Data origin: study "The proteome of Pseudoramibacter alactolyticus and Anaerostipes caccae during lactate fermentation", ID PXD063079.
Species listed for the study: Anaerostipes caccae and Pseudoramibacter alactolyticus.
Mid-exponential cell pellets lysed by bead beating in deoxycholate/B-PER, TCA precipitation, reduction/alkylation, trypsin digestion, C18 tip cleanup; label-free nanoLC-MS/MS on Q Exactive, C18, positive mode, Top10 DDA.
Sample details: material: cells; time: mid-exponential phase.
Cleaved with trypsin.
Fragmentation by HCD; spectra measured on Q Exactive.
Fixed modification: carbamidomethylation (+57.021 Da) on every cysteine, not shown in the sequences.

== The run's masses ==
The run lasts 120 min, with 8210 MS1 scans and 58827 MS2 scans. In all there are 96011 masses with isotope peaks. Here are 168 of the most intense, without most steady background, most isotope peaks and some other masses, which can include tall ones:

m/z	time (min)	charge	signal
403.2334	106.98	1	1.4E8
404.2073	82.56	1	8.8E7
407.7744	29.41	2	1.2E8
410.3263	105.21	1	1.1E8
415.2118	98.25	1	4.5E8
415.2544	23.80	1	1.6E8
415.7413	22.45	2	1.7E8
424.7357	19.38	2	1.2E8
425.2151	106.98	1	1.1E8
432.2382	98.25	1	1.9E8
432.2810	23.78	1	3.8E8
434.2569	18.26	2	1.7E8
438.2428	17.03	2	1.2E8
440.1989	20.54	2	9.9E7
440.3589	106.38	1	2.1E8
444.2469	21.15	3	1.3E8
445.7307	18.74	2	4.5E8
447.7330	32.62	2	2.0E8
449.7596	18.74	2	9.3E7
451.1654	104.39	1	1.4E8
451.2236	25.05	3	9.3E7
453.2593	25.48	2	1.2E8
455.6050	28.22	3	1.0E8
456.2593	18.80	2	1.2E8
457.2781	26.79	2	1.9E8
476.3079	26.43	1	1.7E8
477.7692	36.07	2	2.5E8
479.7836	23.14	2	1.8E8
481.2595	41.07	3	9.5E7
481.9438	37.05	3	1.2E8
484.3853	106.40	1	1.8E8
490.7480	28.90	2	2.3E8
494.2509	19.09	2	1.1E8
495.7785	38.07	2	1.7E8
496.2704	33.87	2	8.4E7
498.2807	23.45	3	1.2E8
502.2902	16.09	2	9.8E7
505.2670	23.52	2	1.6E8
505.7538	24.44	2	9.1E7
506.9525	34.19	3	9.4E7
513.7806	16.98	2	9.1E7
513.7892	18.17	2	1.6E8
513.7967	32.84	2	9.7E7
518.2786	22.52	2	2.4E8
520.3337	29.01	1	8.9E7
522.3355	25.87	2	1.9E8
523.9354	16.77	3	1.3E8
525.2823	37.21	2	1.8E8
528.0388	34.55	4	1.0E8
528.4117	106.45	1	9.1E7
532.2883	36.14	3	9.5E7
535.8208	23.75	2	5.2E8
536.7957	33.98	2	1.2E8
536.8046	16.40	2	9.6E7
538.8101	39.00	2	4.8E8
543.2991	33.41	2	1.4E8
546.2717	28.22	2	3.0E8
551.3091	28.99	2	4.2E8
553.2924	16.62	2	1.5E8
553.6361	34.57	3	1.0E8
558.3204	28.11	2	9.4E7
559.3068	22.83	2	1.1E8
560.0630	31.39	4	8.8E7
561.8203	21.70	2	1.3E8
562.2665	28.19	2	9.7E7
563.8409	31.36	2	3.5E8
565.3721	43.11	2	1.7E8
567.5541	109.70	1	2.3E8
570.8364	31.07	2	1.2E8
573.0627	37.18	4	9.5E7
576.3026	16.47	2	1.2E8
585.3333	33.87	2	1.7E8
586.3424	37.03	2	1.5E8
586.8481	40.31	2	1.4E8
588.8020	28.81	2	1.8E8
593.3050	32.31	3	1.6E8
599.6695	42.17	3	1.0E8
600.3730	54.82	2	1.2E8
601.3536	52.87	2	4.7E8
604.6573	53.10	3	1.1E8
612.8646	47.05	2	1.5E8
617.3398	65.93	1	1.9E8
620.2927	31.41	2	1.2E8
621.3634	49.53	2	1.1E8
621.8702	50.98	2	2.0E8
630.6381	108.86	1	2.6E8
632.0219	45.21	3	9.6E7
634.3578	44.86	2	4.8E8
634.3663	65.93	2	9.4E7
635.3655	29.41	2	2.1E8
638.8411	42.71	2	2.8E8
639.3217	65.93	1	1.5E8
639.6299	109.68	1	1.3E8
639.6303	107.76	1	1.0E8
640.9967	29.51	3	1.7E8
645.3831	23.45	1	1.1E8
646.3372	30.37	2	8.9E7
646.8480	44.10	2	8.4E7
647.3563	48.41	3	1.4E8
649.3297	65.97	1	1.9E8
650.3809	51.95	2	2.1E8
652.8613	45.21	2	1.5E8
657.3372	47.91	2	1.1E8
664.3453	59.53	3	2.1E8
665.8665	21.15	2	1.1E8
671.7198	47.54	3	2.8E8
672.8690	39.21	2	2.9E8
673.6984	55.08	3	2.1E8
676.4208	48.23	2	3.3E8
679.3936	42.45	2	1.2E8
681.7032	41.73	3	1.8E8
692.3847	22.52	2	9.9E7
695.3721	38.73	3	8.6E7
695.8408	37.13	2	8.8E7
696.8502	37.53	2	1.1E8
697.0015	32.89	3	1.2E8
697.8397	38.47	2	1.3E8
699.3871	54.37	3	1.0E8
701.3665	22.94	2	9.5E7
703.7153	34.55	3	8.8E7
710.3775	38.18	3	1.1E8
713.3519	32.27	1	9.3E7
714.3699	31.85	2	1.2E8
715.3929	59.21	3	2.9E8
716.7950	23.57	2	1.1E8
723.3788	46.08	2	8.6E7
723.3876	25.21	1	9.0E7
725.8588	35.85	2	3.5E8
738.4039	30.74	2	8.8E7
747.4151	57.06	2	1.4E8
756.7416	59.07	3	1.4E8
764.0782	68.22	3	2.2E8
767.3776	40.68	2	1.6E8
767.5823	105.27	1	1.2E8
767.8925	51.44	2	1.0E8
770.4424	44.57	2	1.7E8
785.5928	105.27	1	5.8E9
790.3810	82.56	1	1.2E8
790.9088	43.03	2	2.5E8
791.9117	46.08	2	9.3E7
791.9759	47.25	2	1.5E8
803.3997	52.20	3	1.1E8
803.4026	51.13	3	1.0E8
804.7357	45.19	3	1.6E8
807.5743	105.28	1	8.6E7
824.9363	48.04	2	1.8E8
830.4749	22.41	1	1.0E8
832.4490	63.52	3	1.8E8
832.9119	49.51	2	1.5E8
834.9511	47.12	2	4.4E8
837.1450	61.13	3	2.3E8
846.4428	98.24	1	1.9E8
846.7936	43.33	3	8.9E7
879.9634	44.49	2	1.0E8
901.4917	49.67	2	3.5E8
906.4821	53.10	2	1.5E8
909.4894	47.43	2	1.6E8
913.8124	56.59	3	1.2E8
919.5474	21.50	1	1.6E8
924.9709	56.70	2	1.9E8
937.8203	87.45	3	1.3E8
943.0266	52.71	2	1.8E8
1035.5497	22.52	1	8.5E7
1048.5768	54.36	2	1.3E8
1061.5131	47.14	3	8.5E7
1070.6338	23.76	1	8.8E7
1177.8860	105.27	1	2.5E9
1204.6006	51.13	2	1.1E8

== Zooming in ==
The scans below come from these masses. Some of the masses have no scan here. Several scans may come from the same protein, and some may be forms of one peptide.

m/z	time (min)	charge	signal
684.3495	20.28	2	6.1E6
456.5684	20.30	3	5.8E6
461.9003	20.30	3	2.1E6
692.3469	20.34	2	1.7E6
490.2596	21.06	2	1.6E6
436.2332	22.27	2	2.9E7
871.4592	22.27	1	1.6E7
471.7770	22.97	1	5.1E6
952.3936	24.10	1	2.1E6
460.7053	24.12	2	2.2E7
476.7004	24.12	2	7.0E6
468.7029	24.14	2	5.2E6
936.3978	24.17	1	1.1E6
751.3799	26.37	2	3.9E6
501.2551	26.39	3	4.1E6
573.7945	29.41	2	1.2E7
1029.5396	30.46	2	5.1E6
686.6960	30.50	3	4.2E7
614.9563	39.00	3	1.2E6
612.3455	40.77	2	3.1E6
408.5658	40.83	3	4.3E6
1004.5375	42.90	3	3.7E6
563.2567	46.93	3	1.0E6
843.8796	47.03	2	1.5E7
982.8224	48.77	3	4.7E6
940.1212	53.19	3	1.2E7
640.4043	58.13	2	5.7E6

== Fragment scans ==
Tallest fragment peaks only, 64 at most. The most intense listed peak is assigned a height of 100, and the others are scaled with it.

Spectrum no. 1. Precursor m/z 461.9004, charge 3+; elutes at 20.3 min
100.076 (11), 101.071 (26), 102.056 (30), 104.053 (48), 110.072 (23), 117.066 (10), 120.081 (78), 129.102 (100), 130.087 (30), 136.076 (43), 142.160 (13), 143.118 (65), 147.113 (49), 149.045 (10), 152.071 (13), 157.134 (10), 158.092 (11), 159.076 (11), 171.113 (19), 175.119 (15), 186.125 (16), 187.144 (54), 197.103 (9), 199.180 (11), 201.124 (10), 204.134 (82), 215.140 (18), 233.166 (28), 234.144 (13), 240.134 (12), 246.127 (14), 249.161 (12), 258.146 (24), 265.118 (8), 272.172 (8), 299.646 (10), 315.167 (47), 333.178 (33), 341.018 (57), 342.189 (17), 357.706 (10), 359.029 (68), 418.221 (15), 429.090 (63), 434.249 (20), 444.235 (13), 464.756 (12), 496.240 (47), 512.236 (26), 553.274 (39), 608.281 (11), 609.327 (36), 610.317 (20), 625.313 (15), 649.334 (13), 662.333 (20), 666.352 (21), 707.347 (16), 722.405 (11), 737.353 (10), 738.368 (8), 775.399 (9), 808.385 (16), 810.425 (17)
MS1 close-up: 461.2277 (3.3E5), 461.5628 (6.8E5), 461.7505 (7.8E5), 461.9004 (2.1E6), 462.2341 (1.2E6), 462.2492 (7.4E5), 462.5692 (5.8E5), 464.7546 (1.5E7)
Peak identities:
m/z 147.113: y1+
m/z 204.134: y2+
m/z 333.178: y3+
m/z 496.240: y4+
m/z 609.327: y5+
m/z 722.405: y6+
m/z 129.102: y1-H2O+
m/z 130.087: y1-NH3+
m/z 186.125: y2-H2O+
m/z 315.167: y3-H2O+
m/z 610.317: y10-NH3++
m/z 101.071: immonium Q
m/z 102.056: immonium E
m/z 104.053: immonium M
m/z 136.076: immonium Y
Proposed peptide: M(ox)EKQELLYEGK
Match confidence: 99%
From: Phosphoribosylaminoimidazole-succinocarboxamide synthase (purC, B0MBN9, Anaerostipes caccae)

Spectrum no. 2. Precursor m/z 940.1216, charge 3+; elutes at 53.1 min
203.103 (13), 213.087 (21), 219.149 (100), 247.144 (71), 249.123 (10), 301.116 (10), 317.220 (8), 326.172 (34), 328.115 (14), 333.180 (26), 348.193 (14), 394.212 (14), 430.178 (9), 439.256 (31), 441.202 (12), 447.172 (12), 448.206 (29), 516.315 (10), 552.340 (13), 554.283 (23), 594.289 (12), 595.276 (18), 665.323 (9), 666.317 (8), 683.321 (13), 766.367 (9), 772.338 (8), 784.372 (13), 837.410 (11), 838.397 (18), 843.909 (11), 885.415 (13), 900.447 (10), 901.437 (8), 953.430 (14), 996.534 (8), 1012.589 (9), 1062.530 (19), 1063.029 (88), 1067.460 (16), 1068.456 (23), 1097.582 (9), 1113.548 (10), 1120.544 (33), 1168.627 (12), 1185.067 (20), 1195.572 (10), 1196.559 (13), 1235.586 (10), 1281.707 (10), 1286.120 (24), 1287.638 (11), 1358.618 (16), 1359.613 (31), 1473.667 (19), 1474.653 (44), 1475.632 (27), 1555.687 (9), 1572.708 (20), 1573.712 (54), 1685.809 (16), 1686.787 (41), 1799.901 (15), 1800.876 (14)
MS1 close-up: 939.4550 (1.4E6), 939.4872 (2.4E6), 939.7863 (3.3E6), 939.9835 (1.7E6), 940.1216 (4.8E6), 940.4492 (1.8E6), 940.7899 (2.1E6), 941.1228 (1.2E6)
Peak identities:
m/z 333.180: y3+
m/z 448.206: y4+
m/z 595.276: y5+
m/z 666.317: y6+
m/z 838.397: y8+
m/z 953.430: y9+
m/z 1068.456: y10+
m/z 1196.559: y11+
m/z 1359.613: y12+
m/z 1474.653: y13+
m/z 1573.712: y14+
m/z 1686.787: y15+
m/z 843.909: y15++
m/z 1799.901: y16+
m/z 900.447: y16++
m/z 1063.029: y19++
m/z 1120.544: y20++
m/z 1185.067: y21++
m/z 1235.586: y22++
m/z 1286.120: y23++
m/z 247.144: b2+
m/z 348.193: b3+
m/z 1555.687: y14-H2O+
m/z 1113.548: b10-H2O+
m/z 219.149: a2+
m/z 203.103: internal-TT
m/z 213.087: internal-DP
m/z 249.123: internal-FT
m/z 326.172: internal-PDL
m/z 328.115: internal-DPD
m/z 439.256: internal-PDLL
m/z 441.202: internal-DPDL
m/z 447.172: internal-TTED
m/z 552.340: internal-PDLLI
Proposed peptide: VFTTEDPDLLIVDYKDDATAFN(deam)GEK with an M+1 precursor
Match confidence: 90%
From: Phosphoribosylaminoimidazole-succinocarboxamide synthase (purC, B0MBN9, Anaerostipes caccae)

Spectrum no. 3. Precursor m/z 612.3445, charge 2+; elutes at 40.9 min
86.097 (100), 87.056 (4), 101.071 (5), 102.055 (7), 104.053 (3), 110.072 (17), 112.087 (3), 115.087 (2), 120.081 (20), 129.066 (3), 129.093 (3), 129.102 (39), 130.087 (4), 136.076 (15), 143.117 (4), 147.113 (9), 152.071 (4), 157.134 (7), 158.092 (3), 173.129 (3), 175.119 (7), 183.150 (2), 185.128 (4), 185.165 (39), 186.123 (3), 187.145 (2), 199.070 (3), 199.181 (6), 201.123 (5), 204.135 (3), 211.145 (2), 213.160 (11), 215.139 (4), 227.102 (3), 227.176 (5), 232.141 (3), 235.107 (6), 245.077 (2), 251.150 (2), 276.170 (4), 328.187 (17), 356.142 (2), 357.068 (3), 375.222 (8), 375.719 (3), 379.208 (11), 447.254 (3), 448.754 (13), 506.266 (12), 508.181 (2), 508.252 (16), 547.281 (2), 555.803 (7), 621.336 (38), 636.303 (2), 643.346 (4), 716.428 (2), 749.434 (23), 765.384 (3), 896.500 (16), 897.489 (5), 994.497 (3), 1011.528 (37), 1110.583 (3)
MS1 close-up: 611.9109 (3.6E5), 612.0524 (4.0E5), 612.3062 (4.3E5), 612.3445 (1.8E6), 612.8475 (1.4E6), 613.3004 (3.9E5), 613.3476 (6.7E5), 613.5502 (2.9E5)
Peak identities:
m/z 175.119: y1+
m/z 232.141: y2+
m/z 379.208: y3+
m/z 508.252: y4+
m/z 621.336: y5+
m/z 749.434: y6+
m/z 375.222: y6++
m/z 896.500: y7+
m/z 448.754: y7++
m/z 1011.528: y8+
m/z 506.266: y8++
m/z 555.803: y9++
m/z 213.160: b2+
m/z 328.187: b3+
m/z 716.428: b6+
m/z 158.092: y1-NH3+
m/z 994.497: y8-NH3+
m/z 185.165: a2+
m/z 276.170: internal-FK
m/z 86.097: immonium L/I
m/z 102.055: immonium E
m/z 112.087: immonium R-NH3
m/z 120.081: immonium F
Proposed peptide: LVDFKIEFGR
Match confidence: 99%
From: Phosphoribosylaminoimidazole-succinocarboxamide synthase (purC, B0MBN9, Anaerostipes caccae)

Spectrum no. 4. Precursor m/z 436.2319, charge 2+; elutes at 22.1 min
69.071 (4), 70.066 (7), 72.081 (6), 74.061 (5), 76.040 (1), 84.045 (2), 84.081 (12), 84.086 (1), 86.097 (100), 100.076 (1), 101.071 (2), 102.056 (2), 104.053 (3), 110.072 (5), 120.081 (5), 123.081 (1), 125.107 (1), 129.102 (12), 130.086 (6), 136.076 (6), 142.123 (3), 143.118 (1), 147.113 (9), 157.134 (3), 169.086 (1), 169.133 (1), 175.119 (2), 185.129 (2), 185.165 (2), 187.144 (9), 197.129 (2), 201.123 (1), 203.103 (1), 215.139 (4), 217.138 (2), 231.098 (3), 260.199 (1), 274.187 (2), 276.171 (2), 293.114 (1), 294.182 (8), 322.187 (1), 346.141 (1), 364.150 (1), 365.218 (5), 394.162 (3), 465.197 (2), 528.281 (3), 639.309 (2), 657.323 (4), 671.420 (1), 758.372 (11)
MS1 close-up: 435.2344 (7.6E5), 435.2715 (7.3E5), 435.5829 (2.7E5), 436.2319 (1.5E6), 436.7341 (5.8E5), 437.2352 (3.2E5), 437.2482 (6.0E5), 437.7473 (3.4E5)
Peak identities:
m/z 147.113: y1+
m/z 294.182: y2+
m/z 365.218: y3+
m/z 528.281: y4+
m/z 657.323: y5+
m/z 758.372: y6+
m/z 215.139: b2+
m/z 129.102: y1-H2O+
m/z 130.086: y1-NH3+
m/z 276.171: y2-H2O+
m/z 639.309: y5-H2O+
m/z 197.129: b2-H2O+
m/z 187.144: a2+
m/z 203.103: internal-TE-CO
m/z 231.098: internal-TE
m/z 293.114: internal-EY
m/z 346.141: internal-EYA-H2O
m/z 364.150: internal-EYA
m/z 394.162: internal-TEY
m/z 465.197: internal-TEYA
m/z 74.061: immonium T
m/z 84.045: immonium E-H2O
m/z 84.081: immonium K-NH3
m/z 86.097: immonium L/I
m/z 102.056: immonium E
m/z 120.081: immonium F
m/z 136.076: immonium Y
Proposed peptide: ITEYAFK
Match confidence: 99%
From: Phosphoribosylaminoimidazole-succinocarboxamide synthase (purC, B0MBN9, Anaerostipes caccae)

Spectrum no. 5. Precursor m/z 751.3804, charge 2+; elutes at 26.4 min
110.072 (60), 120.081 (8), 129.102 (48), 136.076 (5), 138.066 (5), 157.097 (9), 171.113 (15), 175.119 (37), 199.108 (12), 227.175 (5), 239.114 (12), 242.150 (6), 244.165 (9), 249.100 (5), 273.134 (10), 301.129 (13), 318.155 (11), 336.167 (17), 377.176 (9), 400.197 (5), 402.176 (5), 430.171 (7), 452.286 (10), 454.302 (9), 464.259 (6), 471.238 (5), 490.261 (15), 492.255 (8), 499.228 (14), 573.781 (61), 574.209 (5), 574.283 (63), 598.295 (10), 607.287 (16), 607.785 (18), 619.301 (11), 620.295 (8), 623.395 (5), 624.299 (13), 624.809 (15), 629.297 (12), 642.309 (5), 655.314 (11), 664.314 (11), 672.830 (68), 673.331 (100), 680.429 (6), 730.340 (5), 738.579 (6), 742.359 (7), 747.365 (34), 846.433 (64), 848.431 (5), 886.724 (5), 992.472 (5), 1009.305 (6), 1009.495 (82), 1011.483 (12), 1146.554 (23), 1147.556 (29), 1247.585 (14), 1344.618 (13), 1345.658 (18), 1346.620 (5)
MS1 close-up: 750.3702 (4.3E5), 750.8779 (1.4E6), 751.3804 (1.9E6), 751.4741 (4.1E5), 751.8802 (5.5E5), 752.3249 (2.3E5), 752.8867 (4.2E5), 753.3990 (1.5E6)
Peak identities:
m/z 175.119: y1+
m/z 377.176: y3+
m/z 490.261: y4+
m/z 619.301: y5+
m/z 747.365: y6+
m/z 846.433: y7+
m/z 1009.495: y8+
m/z 1146.554: y9+
m/z 573.781: y9++
m/z 1247.585: y10+
m/z 624.299: y10++
m/z 672.830: y11++
m/z 157.097: b2+
m/z 492.255: b5+
m/z 655.314: b6+
m/z 1011.483: b9+
m/z 730.340: y6-NH3+
m/z 992.472: y8-NH3+
m/z 664.314: y11-NH3++
m/z 129.102: a2+
m/z 464.259: a5+
m/z 742.359: precursor-NH3++
m/z 171.113: internal-PT-CO
m/z 199.108: internal-PT
m/z 239.114: internal-TH
m/z 273.134: internal-HY-CO
m/z 301.129: internal-HY
m/z 318.155: internal-PTH-H2O
m/z 336.167: internal-PTH
m/z 400.197: internal-HYV
m/z 402.176: internal-THY
m/z 499.228: internal-PTHY
m/z 598.295: internal-PTHYV
m/z 110.072: immonium H
m/z 136.076: immonium Y
m/z 574.283: y9++ isotope
m/z 673.331: y11++ isotope
m/z 1147.556: y9+ isotope
Proposed peptide: GVPTHYVQELSDR with an M+1 precursor
Match confidence: 99%
From: Phosphoribosylaminoimidazole-succinocarboxamide synthase (purC, B0MBN9, Anaerostipes caccae)

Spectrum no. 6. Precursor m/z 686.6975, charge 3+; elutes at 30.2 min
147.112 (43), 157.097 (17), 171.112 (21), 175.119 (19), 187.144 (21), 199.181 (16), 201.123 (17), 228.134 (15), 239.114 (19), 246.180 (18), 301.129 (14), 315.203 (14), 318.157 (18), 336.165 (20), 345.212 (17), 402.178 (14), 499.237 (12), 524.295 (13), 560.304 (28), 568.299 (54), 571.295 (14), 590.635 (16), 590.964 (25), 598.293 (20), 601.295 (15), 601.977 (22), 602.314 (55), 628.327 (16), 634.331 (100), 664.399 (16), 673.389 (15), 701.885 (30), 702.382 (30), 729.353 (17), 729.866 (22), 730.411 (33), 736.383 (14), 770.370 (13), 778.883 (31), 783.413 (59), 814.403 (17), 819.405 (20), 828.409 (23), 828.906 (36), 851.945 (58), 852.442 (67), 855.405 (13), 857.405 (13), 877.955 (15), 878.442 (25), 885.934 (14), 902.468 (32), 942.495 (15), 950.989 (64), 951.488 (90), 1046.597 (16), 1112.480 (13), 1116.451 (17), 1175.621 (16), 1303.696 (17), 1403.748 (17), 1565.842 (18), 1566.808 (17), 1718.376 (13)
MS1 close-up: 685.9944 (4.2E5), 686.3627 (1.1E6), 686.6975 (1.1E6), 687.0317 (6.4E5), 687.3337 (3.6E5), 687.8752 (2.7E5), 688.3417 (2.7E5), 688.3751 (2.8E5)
Peak identities:
m/z 147.112: y1+
m/z 246.180: y2+
m/z 1046.597: y9+
m/z 1175.621: y10+
m/z 1303.696: y11+
m/z 701.885: y12++
m/z 1565.842: y13+
m/z 783.413: y13++
m/z 851.945: y14++
m/z 902.468: y15++
m/z 601.977: y15+++
m/z 950.989: y16++
m/z 634.331: y16+++
m/z 157.097: b2+
m/z 942.495: y16-NH3++
m/z 736.383: b7-H2O+
m/z 318.157: internal-PTH-H2O
m/z 336.165: internal-PTH
m/z 402.178: internal-THY
m/z 602.314: y15+++ isotope
m/z 702.382: y12++ isotope
m/z 852.442: y14++ isotope
m/z 951.488: y16++ isotope
Proposed peptide: GVPTHYVQELSDRETVVK with an M+1 precursor
Match confidence: 99%
From: Phosphoribosylaminoimidazole-succinocarboxamide synthase (purC, B0MBN9, Anaerostipes caccae)

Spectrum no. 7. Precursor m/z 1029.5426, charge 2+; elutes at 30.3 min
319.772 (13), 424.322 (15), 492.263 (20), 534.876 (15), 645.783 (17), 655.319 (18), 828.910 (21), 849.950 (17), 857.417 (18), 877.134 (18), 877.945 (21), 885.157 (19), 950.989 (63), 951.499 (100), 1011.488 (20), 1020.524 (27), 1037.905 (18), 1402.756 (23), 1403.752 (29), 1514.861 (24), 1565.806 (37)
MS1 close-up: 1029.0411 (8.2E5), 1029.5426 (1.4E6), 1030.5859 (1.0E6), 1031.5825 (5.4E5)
Peak identities:
m/z 1402.756: y12+
m/z 1565.806: y13+
m/z 950.989: y16++
m/z 492.263: b5+
m/z 655.319: b6+
m/z 1011.488: b9+
m/z 1020.524: precursor-NH3++
m/z 951.499: y16++ isotope
m/z 1403.752: y12+ isotope
Proposed peptide: GVPTHYVQELSDRETVVK with an M+1 precursor
Match confidence: 60%
Next best: anything else (40%)
From: Phosphoribosylaminoimidazole-succinocarboxamide synthase (purC, B0MBN9, Anaerostipes caccae), if the peptide is right

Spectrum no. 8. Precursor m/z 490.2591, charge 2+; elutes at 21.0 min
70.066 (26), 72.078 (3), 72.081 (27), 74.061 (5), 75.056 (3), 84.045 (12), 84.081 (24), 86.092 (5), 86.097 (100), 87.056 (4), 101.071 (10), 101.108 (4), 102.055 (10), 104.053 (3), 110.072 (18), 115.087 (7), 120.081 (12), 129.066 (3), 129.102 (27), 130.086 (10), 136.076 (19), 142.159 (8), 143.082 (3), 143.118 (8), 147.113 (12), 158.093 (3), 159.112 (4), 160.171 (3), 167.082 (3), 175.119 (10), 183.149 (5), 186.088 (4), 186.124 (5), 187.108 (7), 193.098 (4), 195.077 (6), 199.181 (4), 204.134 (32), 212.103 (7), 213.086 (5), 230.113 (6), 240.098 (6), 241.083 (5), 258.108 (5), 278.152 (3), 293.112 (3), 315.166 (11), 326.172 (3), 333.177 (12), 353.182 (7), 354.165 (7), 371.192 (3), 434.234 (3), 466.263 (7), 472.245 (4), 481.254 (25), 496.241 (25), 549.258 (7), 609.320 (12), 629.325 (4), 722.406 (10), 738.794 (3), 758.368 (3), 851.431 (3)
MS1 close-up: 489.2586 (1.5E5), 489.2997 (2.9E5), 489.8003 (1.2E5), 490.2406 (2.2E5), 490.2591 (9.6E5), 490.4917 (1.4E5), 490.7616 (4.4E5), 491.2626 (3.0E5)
Relative to scan 1, this peptide measures about 404.18 Da lighter. Recurring here: scan 1's y1+, y2+, y3+, y4+, y5+ and y6+.
Peak identities:
m/z 147.113: y1+
m/z 204.134: y2+
m/z 333.177: y3+
m/z 496.241: y4+
m/z 609.320: y5+
m/z 722.406: y6+
m/z 258.108: b2+
m/z 371.192: b3+
m/z 129.102: y1-H2O+
m/z 130.086: y1-NH3+
m/z 186.124: y2-H2O+
m/z 187.108: y2-NH3+
m/z 315.166: y3-H2O+
m/z 240.098: b2-H2O+
m/z 241.083: b2-NH3+
m/z 353.182: b3-H2O+
m/z 354.165: b3-NH3+
m/z 466.263: b4-H2O+
m/z 629.325: b5-H2O+
m/z 758.368: b6-H2O+
m/z 101.071: a1+
m/z 230.113: a2+
m/z 481.254: precursor-H2O++
m/z 293.112: internal-YE
m/z 84.045: immonium E-H2O
m/z 84.081: immonium K-NH3
m/z 86.097: immonium L/I
m/z 101.108: immonium K
m/z 102.055: immonium E
m/z 136.076: immonium Y
Proposed peptide: QELLYEGK
Match confidence: 99%
From: Phosphoribosylaminoimidazole-succinocarboxamide synthase (purC, B0MBN9, Anaerostipes caccae)

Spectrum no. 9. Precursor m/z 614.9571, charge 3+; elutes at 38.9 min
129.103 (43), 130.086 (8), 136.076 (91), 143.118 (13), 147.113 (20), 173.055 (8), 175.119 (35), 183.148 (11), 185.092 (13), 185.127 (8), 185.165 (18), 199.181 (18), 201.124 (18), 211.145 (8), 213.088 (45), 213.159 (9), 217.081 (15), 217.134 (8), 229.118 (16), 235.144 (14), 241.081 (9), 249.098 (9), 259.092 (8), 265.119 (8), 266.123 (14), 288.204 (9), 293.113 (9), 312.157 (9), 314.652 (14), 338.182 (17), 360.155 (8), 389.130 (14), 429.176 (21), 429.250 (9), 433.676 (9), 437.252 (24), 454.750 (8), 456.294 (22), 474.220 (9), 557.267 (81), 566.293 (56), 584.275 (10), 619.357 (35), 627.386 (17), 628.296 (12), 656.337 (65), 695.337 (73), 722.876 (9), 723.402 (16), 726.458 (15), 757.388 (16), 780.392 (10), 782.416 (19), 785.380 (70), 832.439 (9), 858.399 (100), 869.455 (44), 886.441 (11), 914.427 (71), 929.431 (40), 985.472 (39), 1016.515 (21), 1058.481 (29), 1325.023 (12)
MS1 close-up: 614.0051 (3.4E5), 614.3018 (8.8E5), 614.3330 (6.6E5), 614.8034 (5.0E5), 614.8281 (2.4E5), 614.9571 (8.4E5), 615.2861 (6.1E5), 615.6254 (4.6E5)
Peak identities:
m/z 175.119: y1+
m/z 338.182: y2+
m/z 437.252: y3+
m/z 566.293: y4+
m/z 695.337: y5+
m/z 858.399: y6+
m/z 929.431: y7+
m/z 1058.481: y8+
m/z 557.267: b5+
m/z 656.337: b6+
m/z 785.380: b7+
m/z 914.427: b8+
m/z 985.472: b9+
m/z 757.388: a7+
m/z 173.055: internal-GD
m/z 201.124: internal-DL-CO
m/z 229.118: internal-DL
m/z 241.081: internal-EE-H2O
m/z 259.092: internal-EE
m/z 265.119: internal-YE-CO
m/z 293.113: internal-YE
m/z 136.076: immonium Y
Proposed peptide: RDLGDVEEAYEEVYR
Match confidence: 99%
From: Phosphoribosylaminoimidazole-succinocarboxamide synthase (purC, B0MBN9, Anaerostipes caccae)

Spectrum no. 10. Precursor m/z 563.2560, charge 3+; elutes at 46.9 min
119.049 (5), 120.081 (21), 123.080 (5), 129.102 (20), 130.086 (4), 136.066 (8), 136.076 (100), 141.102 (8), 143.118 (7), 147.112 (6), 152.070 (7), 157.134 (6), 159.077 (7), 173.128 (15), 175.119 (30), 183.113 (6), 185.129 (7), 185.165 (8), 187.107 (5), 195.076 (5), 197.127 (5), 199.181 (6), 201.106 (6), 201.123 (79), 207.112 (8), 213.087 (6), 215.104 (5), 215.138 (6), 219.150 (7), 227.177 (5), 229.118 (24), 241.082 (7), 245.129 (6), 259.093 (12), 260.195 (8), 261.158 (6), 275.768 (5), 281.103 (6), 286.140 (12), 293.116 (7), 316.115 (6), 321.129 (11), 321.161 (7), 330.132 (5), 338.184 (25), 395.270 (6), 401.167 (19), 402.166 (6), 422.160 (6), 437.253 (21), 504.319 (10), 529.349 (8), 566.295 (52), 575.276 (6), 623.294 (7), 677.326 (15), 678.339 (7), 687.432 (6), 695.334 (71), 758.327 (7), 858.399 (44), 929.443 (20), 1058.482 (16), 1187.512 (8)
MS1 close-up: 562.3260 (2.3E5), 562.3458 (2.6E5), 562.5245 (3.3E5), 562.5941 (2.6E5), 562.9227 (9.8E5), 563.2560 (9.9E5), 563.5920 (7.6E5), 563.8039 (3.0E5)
Peak identities:
m/z 175.119: y1+
m/z 338.184: y2+
m/z 437.253: y3+
m/z 566.295: y4+
m/z 695.334: y5+
m/z 858.399: y6+
m/z 929.443: y7+
m/z 1058.482: y8+
m/z 1187.512: y9+
m/z 229.118: b2+
m/z 286.140: b3+
m/z 401.167: b4+
m/z 758.327: b7+
m/z 321.161: y2-NH3+
m/z 677.326: y5-H2O+
m/z 201.123: a2+
m/z 187.107: internal-DV-CO
m/z 215.104: internal-DV
m/z 241.082: internal-EE-H2O
m/z 259.093: internal-EE
m/z 293.116: internal-YE
m/z 330.132: internal-EEA
m/z 136.076: immonium Y
Proposed peptide: DLGDVEEAYEEVYR with an M+1 precursor
Match confidence: 99%
From: Phosphoribosylaminoimidazole-succinocarboxamide synthase (purC, B0MBN9, Anaerostipes caccae)

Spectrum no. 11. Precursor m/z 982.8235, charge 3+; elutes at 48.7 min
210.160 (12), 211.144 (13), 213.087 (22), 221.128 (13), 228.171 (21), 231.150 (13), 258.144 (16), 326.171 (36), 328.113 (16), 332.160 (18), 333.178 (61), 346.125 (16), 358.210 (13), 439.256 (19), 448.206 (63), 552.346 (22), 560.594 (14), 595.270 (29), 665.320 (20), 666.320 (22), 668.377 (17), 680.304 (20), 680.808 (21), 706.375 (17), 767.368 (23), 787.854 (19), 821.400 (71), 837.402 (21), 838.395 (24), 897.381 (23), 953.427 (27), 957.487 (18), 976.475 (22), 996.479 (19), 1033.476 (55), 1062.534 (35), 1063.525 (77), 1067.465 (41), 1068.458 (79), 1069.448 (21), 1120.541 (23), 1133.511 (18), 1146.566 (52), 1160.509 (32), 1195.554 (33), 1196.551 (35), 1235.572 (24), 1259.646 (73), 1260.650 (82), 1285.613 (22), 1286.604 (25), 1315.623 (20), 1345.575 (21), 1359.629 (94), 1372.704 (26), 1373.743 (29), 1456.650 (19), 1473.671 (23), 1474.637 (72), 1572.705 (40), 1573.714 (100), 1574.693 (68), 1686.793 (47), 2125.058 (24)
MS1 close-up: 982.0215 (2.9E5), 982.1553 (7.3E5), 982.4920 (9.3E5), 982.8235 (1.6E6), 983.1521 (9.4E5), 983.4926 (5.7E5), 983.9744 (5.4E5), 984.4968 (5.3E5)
Peak identities:
m/z 333.178: y3+
m/z 448.206: y4+
m/z 595.270: y5+
m/z 666.320: y6+
m/z 767.368: y7+
m/z 838.395: y8+
m/z 953.427: y9+
m/z 1068.458: y10+
m/z 1196.551: y11+
m/z 1359.629: y12+
m/z 680.304: y12++
m/z 1474.637: y13+
m/z 1573.714: y14+
m/z 1686.793: y15+
m/z 2125.058: y19+
m/z 1120.541: y20++
m/z 1235.572: y22++
m/z 228.171: b2+
m/z 706.375: b6+
m/z 821.400: b7+
m/z 1033.476: b9+
m/z 1146.566: b10+
m/z 1259.646: b11+
m/z 258.144: y2-H2O+
m/z 1456.650: y13-H2O+
m/z 210.160: b2-H2O+
m/z 211.144: b2-NH3+
m/z 358.210: b3-NH3+
m/z 976.475: precursor-H2O+++
m/z 213.087: internal-DP
m/z 326.171: internal-PDL
m/z 328.113: internal-DPD
m/z 346.125: internal-TED
m/z 439.256: internal-PDLL
m/z 680.808: y12++ isotope
m/z 1260.650: b11+ isotope
Proposed peptide: KVFTTEDPDLLIVDYKDDATAFN(deam)GEK with an M+1 precursor
Match confidence: 90%
From: Phosphoribosylaminoimidazole-succinocarboxamide synthase (purC, B0MBN9, Anaerostipes caccae)

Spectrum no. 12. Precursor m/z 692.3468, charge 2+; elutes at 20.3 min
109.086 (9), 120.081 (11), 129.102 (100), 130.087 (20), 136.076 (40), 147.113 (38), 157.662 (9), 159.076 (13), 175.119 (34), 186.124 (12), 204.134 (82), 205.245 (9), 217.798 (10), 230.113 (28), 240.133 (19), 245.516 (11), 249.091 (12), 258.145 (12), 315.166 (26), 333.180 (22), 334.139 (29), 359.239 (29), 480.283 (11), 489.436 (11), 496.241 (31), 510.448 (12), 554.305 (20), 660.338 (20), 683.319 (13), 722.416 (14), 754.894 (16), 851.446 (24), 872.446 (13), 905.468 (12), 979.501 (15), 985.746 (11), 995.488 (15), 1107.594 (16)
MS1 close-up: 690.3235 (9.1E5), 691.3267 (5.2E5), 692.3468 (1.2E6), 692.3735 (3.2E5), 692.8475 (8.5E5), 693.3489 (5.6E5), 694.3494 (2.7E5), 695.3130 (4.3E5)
Same neutral mass as scan 1, at another charge and at about the same time. Shared peaks include scan 1's y1+, y2+, y3+, y4+ and y6+.
Peak identities:
m/z 147.113: y1+
m/z 204.134: y2+
m/z 333.180: y3+
m/z 496.241: y4+
m/z 722.416: y6+
m/z 851.446: y7+
m/z 979.501: y8+
m/z 1107.594: y9+
m/z 554.305: y9++
m/z 129.102: y1-H2O+
m/z 130.087: y1-NH3+
m/z 186.124: y2-H2O+
m/z 315.166: y3-H2O+
m/z 249.091: a2+
m/z 240.133: internal-EK-H2O
m/z 258.145: internal-EK
m/z 136.076: immonium Y
Proposed peptide: M(ox)EKQELLYEGK
Match confidence: 99%
From: Phosphoribosylaminoimidazole-succinocarboxamide synthase (purC, B0MBN9, Anaerostipes caccae)

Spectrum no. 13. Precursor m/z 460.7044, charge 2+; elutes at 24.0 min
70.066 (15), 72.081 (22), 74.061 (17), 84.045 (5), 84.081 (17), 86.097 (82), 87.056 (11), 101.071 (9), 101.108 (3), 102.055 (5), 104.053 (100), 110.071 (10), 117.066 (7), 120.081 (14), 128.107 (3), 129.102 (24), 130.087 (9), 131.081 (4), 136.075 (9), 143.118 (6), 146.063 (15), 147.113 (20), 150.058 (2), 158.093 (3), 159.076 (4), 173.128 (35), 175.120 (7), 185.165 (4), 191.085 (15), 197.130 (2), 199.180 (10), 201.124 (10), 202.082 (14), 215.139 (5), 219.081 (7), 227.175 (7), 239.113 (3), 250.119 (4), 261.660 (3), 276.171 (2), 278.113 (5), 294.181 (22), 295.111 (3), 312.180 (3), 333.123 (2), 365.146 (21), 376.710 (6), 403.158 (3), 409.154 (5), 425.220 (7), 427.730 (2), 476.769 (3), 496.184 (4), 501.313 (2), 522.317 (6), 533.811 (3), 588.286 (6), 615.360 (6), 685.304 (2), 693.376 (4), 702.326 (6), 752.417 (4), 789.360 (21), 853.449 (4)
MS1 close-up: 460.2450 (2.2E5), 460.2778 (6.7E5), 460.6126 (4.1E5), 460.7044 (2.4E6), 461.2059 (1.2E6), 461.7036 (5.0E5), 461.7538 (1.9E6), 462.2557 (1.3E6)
Peak identities:
m/z 147.113: y1+
m/z 294.181: y2+
m/z 425.220: y3+
m/z 588.286: y4+
m/z 702.326: y5+
m/z 789.360: y6+
m/z 219.081: b2+
m/z 333.123: b3+
m/z 496.184: b4+
m/z 129.102: y1-H2O+
m/z 130.087: y1-NH3+
m/z 276.171: y2-H2O+
m/z 685.304: y5-NH3+
m/z 191.085: a2+
m/z 365.146: internal-SNY
m/z 409.154: internal-NYM
m/z 84.081: immonium K-NH3
m/z 87.056: immonium N
m/z 101.108: immonium K
m/z 104.053: immonium M
m/z 120.081: immonium F
m/z 136.075: immonium Y
Proposed peptide: MSNYMFK
Match confidence: 99%
From: Phosphoribosylaminoimidazole-succinocarboxamide synthase (purC, B0MBN9, Anaerostipes caccae)

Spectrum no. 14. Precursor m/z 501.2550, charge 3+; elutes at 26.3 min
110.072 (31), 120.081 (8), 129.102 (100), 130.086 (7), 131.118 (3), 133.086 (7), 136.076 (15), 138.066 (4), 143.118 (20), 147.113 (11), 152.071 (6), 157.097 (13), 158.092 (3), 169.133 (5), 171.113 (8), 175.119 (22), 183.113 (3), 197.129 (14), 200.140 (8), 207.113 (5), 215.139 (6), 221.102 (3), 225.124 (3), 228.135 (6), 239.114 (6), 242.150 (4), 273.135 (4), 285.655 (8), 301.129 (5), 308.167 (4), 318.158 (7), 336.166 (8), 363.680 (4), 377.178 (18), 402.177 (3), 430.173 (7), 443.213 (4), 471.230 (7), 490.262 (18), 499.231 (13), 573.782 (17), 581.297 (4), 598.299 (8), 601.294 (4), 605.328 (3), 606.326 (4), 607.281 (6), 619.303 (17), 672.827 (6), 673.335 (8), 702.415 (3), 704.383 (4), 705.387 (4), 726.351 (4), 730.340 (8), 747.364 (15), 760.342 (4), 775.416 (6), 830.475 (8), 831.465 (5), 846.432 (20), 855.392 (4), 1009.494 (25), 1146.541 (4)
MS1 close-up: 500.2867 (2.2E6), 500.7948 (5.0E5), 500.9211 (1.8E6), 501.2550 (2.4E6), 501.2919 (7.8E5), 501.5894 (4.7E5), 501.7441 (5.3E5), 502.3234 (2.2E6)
Peak identities:
m/z 175.119: y1+
m/z 377.178: y3+
m/z 490.262: y4+
m/z 619.303: y5+
m/z 747.364: y6+
m/z 846.432: y7+
m/z 1009.494: y8+
m/z 573.782: y9++
m/z 672.827: y11++
m/z 157.097: b2+
m/z 158.092: y1-NH3+
m/z 601.294: y5-H2O+
m/z 730.340: y6-NH3+
m/z 129.102: a2+
m/z 169.133: internal-VP-CO
m/z 197.129: internal-VP
m/z 200.140: internal-VQ-CO
m/z 221.102: internal-TH-H2O
m/z 228.135: internal-VQ
m/z 239.114: internal-TH
m/z 273.135: internal-HY-CO
m/z 301.129: internal-HY
m/z 318.158: internal-PTH-H2O
m/z 336.166: internal-PTH
m/z 402.177: internal-THY
m/z 499.231: internal-PTHY
m/z 598.299: internal-PTHYV
m/z 726.351: internal-PTHYVQ
m/z 110.072: immonium H
m/z 136.076: immonium Y
m/z 673.335: y11++ isotope
Proposed peptide: GVPTHYVQELSDR with an M+1 precursor
Match confidence: 99%
From: Phosphoribosylaminoimidazole-succinocarboxamide synthase (purC, B0MBN9, Anaerostipes caccae)

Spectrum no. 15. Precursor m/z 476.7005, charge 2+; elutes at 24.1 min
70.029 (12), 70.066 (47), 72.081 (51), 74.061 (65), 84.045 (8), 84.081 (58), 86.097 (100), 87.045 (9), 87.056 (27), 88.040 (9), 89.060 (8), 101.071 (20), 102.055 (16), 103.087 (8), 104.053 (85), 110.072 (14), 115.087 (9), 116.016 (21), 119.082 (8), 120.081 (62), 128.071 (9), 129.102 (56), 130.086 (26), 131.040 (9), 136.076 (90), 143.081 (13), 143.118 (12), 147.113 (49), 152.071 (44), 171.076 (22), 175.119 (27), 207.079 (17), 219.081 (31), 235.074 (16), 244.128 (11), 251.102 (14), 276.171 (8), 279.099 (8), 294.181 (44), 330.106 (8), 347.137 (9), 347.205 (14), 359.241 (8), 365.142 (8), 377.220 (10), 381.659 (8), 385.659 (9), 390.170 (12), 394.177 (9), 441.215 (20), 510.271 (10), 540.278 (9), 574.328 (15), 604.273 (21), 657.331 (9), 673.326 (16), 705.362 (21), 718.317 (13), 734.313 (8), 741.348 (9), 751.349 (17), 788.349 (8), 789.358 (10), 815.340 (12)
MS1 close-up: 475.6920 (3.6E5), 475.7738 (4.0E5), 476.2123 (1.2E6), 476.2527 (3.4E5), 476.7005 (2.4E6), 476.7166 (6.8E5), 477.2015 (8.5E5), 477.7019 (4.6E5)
Peak identities:
m/z 147.113: y1+
m/z 294.181: y2+
m/z 441.215: y3+
m/z 604.273: y4+
m/z 718.317: y5+
m/z 235.074: b2+
m/z 129.102: y1-H2O+
m/z 130.086: y1-NH3+
m/z 276.171: y2-H2O+
m/z 377.220: y3-CH4SO+
m/z 540.278: y4-CH4SO+
m/z 394.177: y6-H2O++
m/z 171.076: b2-CH4SO+
m/z 207.079: a2+
m/z 347.137: internal-SNY-H2O
m/z 365.142: internal-SNY
m/z 84.081: immonium K-NH3
m/z 87.056: immonium N
m/z 104.053: immonium M
m/z 120.081: immonium F
m/z 136.076: immonium Y
Proposed peptide: M(ox)SNYM(ox)FK
Match confidence: 99%
From: Phosphoribosylaminoimidazole-succinocarboxamide synthase (purC, B0MBN9, Anaerostipes caccae)

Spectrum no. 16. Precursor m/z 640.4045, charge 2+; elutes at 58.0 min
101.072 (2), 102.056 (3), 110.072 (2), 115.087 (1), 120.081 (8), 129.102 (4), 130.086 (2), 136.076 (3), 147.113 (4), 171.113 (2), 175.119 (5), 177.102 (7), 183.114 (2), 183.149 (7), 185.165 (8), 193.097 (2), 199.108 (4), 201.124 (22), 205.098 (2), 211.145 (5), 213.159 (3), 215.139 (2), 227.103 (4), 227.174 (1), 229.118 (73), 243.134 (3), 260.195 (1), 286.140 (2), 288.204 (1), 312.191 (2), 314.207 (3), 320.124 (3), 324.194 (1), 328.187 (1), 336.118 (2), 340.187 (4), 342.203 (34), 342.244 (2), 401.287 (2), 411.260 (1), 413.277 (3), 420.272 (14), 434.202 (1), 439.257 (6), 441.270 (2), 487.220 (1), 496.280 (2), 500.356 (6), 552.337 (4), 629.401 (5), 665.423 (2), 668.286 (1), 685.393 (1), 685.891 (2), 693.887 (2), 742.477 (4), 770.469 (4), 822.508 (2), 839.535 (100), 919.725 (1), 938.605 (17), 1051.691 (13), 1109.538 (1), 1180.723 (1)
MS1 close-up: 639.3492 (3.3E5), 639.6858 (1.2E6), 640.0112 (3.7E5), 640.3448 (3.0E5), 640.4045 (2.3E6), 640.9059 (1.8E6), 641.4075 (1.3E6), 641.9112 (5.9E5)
Peak identities:
m/z 175.119: y1+
m/z 288.204: y2+
m/z 401.287: y3+
m/z 500.356: y4+
m/z 629.401: y5+
m/z 742.477: y6+
m/z 839.535: y7+
m/z 420.272: y7++
m/z 938.605: y8+
m/z 1051.691: y9+
m/z 1180.723: y10+
m/z 229.118: b2+
m/z 342.203: b3+
m/z 441.270: b4+
m/z 822.508: y7-NH3+
m/z 324.194: b3-H2O+
m/z 201.124: a2+
m/z 314.207: a3+
m/z 413.277: a4+
m/z 183.149: internal-PL-CO
m/z 185.165: internal-IV-CO
m/z 211.145: internal-PL
m/z 213.159: internal-IV
m/z 215.139: internal-EI-CO
m/z 227.174: internal-II
m/z 243.134: internal-EI
m/z 340.187: internal-PLE
m/z 439.257: internal-EIVP
m/z 552.337: internal-PLEVI
m/z 665.423: internal-PLEVII
m/z 102.056: immonium E
Proposed peptide: VEIVPLEVIIR
Match confidence: 99%
From: Phosphoribosylaminoimidazole-succinocarboxamide synthase (purC, B0MBN9, Anaerostipes caccae)

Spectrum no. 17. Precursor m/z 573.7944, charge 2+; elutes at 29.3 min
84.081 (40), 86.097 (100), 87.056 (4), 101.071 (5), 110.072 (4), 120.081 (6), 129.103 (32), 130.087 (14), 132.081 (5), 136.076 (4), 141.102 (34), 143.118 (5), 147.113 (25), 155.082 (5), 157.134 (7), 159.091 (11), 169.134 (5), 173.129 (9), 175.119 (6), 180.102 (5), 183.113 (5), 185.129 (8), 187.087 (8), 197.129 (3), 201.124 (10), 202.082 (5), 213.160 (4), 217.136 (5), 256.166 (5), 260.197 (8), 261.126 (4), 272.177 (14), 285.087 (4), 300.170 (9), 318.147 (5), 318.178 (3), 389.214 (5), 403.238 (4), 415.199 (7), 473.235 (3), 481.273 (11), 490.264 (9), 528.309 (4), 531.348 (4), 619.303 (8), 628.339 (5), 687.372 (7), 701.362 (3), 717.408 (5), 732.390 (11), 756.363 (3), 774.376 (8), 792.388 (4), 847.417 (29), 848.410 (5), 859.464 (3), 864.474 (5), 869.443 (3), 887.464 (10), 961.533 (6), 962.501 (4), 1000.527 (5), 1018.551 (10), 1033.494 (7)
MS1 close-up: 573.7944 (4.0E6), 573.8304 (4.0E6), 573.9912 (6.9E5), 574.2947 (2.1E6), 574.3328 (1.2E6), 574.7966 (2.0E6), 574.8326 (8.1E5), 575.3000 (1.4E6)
Peak identities:
m/z 147.113: y1+
m/z 389.214: y3+
m/z 490.264: y4+
m/z 619.303: y5+
m/z 732.390: y6+
m/z 847.417: y7+
m/z 1033.494: y8+
m/z 300.170: b2+
m/z 415.199: b3+
m/z 129.103: y1-H2O+
m/z 130.087: y1-NH3+
m/z 473.235: y4-NH3+
m/z 272.177: a2+
m/z 84.081: immonium K-NH3
m/z 86.097: immonium L/I
m/z 87.056: immonium N
m/z 101.071: immonium Q
m/z 159.091: immonium W
Proposed peptide: LWDLETNQK
Match confidence: 99%
From: Phosphoribosylaminoimidazole-succinocarboxamide synthase (purC, B0MBN9, Anaerostipes caccae)
Probable co-eluting peptide: KGPFADASLLK, charge 2, m/z 573.83; its peaks: y2+ 260.197, y5+ 531.348, b8+ 774.376, b9+ 887.464, y9+ 961.533

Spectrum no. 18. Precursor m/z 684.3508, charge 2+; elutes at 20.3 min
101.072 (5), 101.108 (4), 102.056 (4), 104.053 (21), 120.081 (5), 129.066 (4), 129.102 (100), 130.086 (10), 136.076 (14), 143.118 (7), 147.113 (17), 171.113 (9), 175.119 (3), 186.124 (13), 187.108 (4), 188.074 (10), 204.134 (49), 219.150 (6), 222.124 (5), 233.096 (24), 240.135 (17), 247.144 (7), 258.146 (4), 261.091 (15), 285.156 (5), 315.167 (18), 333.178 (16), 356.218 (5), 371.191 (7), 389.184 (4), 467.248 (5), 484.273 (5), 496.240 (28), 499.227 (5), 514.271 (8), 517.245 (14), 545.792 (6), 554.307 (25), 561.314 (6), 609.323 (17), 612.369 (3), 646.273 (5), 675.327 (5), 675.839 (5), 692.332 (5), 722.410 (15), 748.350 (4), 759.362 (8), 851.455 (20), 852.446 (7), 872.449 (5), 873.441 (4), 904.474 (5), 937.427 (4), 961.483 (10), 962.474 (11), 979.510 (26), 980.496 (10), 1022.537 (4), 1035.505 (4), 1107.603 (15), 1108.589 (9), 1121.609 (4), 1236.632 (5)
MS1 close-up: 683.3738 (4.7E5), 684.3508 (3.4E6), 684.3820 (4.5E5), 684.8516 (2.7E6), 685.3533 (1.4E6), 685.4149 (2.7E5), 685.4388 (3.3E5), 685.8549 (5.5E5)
Against scan 12, the neutral mass is about 15.99 Da lighter. Recurring here: that scan's y2+, y3+, y4+, y6+, y7+, y8+, y9+ and y9++.
Peak identities:
m/z 147.113: y1+
m/z 204.134: y2+
m/z 333.178: y3+
m/z 496.240: y4+
m/z 609.323: y5+
m/z 722.410: y6+
m/z 851.455: y7+
m/z 979.510: y8+
m/z 1107.603: y9+
m/z 554.307: y9++
m/z 261.091: b2+
m/z 389.184: b3+
m/z 517.245: b4+
m/z 759.362: b6+
m/z 872.449: b7+
m/z 129.102: y1-H2O+
m/z 130.086: y1-NH3+
m/z 186.124: y2-H2O+
m/z 187.108: y2-NH3+
m/z 315.167: y3-H2O+
m/z 962.474: y8-NH3+
m/z 545.792: y9-NH3++
m/z 499.227: b4-H2O+
m/z 233.096: a2+
m/z 675.839: precursor-NH3++
m/z 240.135: internal-EK-H2O
m/z 258.146: internal-EK
m/z 356.218: internal-ELL
m/z 371.191: internal-QEL
m/z 101.072: immonium Q
m/z 101.108: immonium K
m/z 102.056: immonium E
m/z 104.053: immonium M
m/z 136.076: immonium Y
Proposed peptide: MEKQELLYEGK
Match confidence: 99%
From: Phosphoribosylaminoimidazole-succinocarboxamide synthase (purC, B0MBN9, Anaerostipes caccae)

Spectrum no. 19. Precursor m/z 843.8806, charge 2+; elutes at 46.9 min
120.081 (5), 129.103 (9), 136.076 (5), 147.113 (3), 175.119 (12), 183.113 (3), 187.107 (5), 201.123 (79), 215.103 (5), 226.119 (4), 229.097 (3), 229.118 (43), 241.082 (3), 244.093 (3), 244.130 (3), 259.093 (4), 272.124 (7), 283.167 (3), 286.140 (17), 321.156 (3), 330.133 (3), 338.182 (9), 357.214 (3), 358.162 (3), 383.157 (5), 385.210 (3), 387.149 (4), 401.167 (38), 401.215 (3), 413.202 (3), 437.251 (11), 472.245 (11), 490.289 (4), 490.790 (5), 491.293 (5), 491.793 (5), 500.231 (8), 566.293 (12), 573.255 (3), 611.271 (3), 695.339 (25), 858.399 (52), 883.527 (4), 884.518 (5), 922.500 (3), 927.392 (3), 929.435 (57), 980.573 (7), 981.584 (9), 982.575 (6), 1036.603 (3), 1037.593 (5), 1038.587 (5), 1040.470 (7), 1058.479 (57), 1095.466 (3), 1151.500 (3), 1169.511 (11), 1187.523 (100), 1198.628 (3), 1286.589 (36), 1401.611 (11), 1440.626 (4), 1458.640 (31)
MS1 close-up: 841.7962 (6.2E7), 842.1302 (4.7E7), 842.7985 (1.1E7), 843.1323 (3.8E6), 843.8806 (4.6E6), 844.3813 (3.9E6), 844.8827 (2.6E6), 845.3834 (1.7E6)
Relative to scan 9, the neutral mass is about 156.10 Da lighter. Shared peaks include that scan's y1+, y2+, y3+, y4+, y5+, y6+, y7+ and y8+. Moved by the same mass: scan 9's b5+ to 401.167 (b4+ here), b6+ to 500.231 (b5+ here).
Peak identities:
m/z 175.119: y1+
m/z 338.182: y2+
m/z 437.251: y3+
m/z 566.293: y4+
m/z 695.339: y5+
m/z 858.399: y6+
m/z 929.435: y7+
m/z 1058.479: y8+
m/z 1187.523: y9+
m/z 1286.589: y10+
m/z 1401.611: y11+
m/z 1458.640: y12+
m/z 229.118: b2+
m/z 286.140: b3+
m/z 401.167: b4+
m/z 500.231: b5+
m/z 321.156: y2-NH3+
m/z 1040.470: y8-H2O+
m/z 1169.511: y9-H2O+
m/z 1440.626: y12-H2O+
m/z 383.157: b4-H2O+
m/z 611.271: b6-H2O+
m/z 201.123: a2+
m/z 187.107: internal-DV-CO
m/z 215.103: internal-DV
m/z 241.082: internal-EE-H2O
m/z 259.093: internal-EE
m/z 272.124: internal-GDV
m/z 358.162: internal-VEE
m/z 385.210: internal-LGDV
m/z 136.076: immonium Y
Proposed peptide: DLGDVEEAYEEVYR
Match confidence: 99%
From: Phosphoribosylaminoimidazole-succinocarboxamide synthase (purC, B0MBN9, Anaerostipes caccae)

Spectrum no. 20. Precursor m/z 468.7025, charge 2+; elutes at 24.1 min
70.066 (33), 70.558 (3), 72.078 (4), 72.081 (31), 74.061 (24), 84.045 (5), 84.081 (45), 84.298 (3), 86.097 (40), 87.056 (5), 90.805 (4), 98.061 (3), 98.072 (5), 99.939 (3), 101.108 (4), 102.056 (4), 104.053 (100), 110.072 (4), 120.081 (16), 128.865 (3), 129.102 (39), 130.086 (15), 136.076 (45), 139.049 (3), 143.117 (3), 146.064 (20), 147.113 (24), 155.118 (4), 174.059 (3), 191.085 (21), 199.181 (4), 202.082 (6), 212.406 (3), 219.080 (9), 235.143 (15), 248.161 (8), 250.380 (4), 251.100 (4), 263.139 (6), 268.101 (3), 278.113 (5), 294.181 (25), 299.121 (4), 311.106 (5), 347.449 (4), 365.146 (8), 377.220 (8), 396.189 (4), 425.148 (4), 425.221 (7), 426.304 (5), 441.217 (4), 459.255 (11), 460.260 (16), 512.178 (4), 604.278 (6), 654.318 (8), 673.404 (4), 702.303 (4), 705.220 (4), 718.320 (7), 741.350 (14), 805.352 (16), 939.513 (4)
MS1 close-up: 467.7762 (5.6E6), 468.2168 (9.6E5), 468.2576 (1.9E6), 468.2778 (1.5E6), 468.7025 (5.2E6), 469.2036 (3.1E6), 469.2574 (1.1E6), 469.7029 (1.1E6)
Relative to scan 15, this peptide measures about 16.00 Da lighter. Recurring here: scan 15's y1+, y2+, y3+, y4+ and y5+. Moved by the same mass: that scan's b2+ to 219.080.
Peak identities:
m/z 147.113: y1+
m/z 294.181: y2+
m/z 441.217: y3+
m/z 604.278: y4+
m/z 718.320: y5+
m/z 805.352: y6+
m/z 219.080: b2+
m/z 129.102: y1-H2O+
m/z 130.086: y1-NH3+
m/z 377.220: y3-CH4SO+
m/z 191.085: a2+
m/z 365.146: internal-SNY
m/z 425.148: internal-NYM(ox)
m/z 512.178: internal-SNYM(ox)
m/z 84.081: immonium K-NH3
m/z 87.056: immonium N
m/z 101.108: immonium K
m/z 104.053: immonium M
m/z 120.081: immonium F
m/z 136.076: immonium Y
Proposed peptide: MSNYM(ox)FK
Match confidence: 99%
From: Phosphoribosylaminoimidazole-succinocarboxamide synthase (purC, B0MBN9, Anaerostipes caccae)

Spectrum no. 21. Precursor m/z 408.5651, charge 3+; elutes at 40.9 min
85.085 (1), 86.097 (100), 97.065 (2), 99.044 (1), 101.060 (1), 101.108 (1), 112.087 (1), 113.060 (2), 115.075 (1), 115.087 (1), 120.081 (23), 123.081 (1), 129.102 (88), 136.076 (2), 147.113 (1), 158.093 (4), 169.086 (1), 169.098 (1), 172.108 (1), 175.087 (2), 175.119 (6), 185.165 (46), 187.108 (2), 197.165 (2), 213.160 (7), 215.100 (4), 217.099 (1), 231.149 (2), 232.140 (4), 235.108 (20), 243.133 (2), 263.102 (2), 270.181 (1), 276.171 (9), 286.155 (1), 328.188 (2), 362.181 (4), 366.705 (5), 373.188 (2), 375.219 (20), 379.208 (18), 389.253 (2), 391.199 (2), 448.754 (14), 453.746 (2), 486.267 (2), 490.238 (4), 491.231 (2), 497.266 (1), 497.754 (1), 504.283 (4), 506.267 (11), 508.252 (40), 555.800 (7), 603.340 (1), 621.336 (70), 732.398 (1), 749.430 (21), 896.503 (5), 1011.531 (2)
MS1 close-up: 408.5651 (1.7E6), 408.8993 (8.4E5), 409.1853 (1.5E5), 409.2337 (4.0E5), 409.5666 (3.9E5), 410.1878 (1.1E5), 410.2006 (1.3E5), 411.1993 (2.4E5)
Same neutral mass as scan 3, at another charge and at about the same time. The peaks in common include that scan's y5+, y6+, y6++, y7+, y7++, y8+, y8++ and y9++.
Peak identities:
m/z 175.119: y1+
m/z 232.140: y2+
m/z 379.208: y3+
m/z 508.252: y4+
m/z 621.336: y5+
m/z 749.430: y6+
m/z 375.219: y6++
m/z 896.503: y7+
m/z 448.754: y7++
m/z 1011.531: y8+
m/z 506.267: y8++
m/z 555.800: y9++
m/z 213.160: b2+
m/z 328.188: b3+
m/z 158.093: y1-NH3+
m/z 362.181: y3-NH3+
m/z 490.238: y4-H2O+
m/z 732.398: y6-NH3+
m/z 366.705: y6-NH3++
m/z 497.266: y8-H2O++
m/z 497.754: y8-NH3++
m/z 185.165: a2+
m/z 235.108: internal-DF-CO
m/z 243.133: internal-IE
m/z 263.102: internal-DF
m/z 276.171: internal-FK
m/z 389.253: internal-FKI
m/z 391.199: internal-DFK
m/z 504.283: internal-DFKI
m/z 86.097: immonium L/I
m/z 101.108: immonium K
m/z 112.087: immonium R-NH3
m/z 120.081: immonium F
Proposed peptide: LVDFKIEFGR
Match confidence: 99%
From: Phosphoribosylaminoimidazole-succinocarboxamide synthase (purC, B0MBN9, Anaerostipes caccae)

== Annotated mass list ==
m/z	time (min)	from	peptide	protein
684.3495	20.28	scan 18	MEKQELLYEGK	purC
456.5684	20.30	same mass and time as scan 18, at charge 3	MEKQELLYEGK	purC
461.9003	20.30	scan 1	M(ox)EKQELLYEGK	purC
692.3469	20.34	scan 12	M(ox)EKQELLYEGK	purC
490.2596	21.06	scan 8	QELLYEGK	purC
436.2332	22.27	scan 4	ITEYAFK	purC
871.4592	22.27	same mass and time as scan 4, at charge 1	ITEYAFK	purC
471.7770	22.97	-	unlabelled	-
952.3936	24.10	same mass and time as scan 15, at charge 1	M(ox)SNYM(ox)FK	purC
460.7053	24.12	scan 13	MSNYMFK	purC
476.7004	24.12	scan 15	M(ox)SNYM(ox)FK	purC
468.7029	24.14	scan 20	MSNYM(ox)FK	purC
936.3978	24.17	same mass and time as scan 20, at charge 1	MSNYM(ox)FK	purC
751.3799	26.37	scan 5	GVPTHYVQELSDR with an M+1 precursor	purC
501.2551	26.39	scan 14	GVPTHYVQELSDR with an M+1 precursor	purC
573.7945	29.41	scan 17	LWDLETNQK	purC
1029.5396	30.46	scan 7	GVPTHYVQELSDRETVVK with an M+1 precursor (uncertain)	purC, if the peptide is right
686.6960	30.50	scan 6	GVPTHYVQELSDRETVVK with an M+1 precursor	purC
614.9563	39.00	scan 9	RDLGDVEEAYEEVYR	purC
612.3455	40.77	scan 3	LVDFKIEFGR	purC
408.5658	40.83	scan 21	LVDFKIEFGR	purC
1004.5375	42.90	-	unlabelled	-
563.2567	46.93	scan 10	DLGDVEEAYEEVYR with an M+1 precursor	purC
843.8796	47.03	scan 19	DLGDVEEAYEEVYR	purC
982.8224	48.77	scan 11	KVFTTEDPDLLIVDYKDDATAFN(deam)GEK with an M+1 precursor	purC
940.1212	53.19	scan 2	VFTTEDPDLLIVDYKDDATAFN(deam)GEK with an M+1 precursor	purC
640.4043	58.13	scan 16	VEIVPLEVIIR	purC

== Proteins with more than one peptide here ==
- Scans 1, 2, 3, 4, 5, 6, 8, 9, 10, 11, 12, 13, 14, 15, 16, 17, 18, 19, 20 and 21: 13 peptides of Phosphoribosylaminoimidazole-succinocarboxamide synthase (purC, B0MBN9, Anaerostipes caccae). These scans cover residues 1-11, 14-39, 53-59, 65-82, 84-94, 151-157, 173-182, 200-208 and 216-230 of its 234 residues. Scan 7 may belong here too.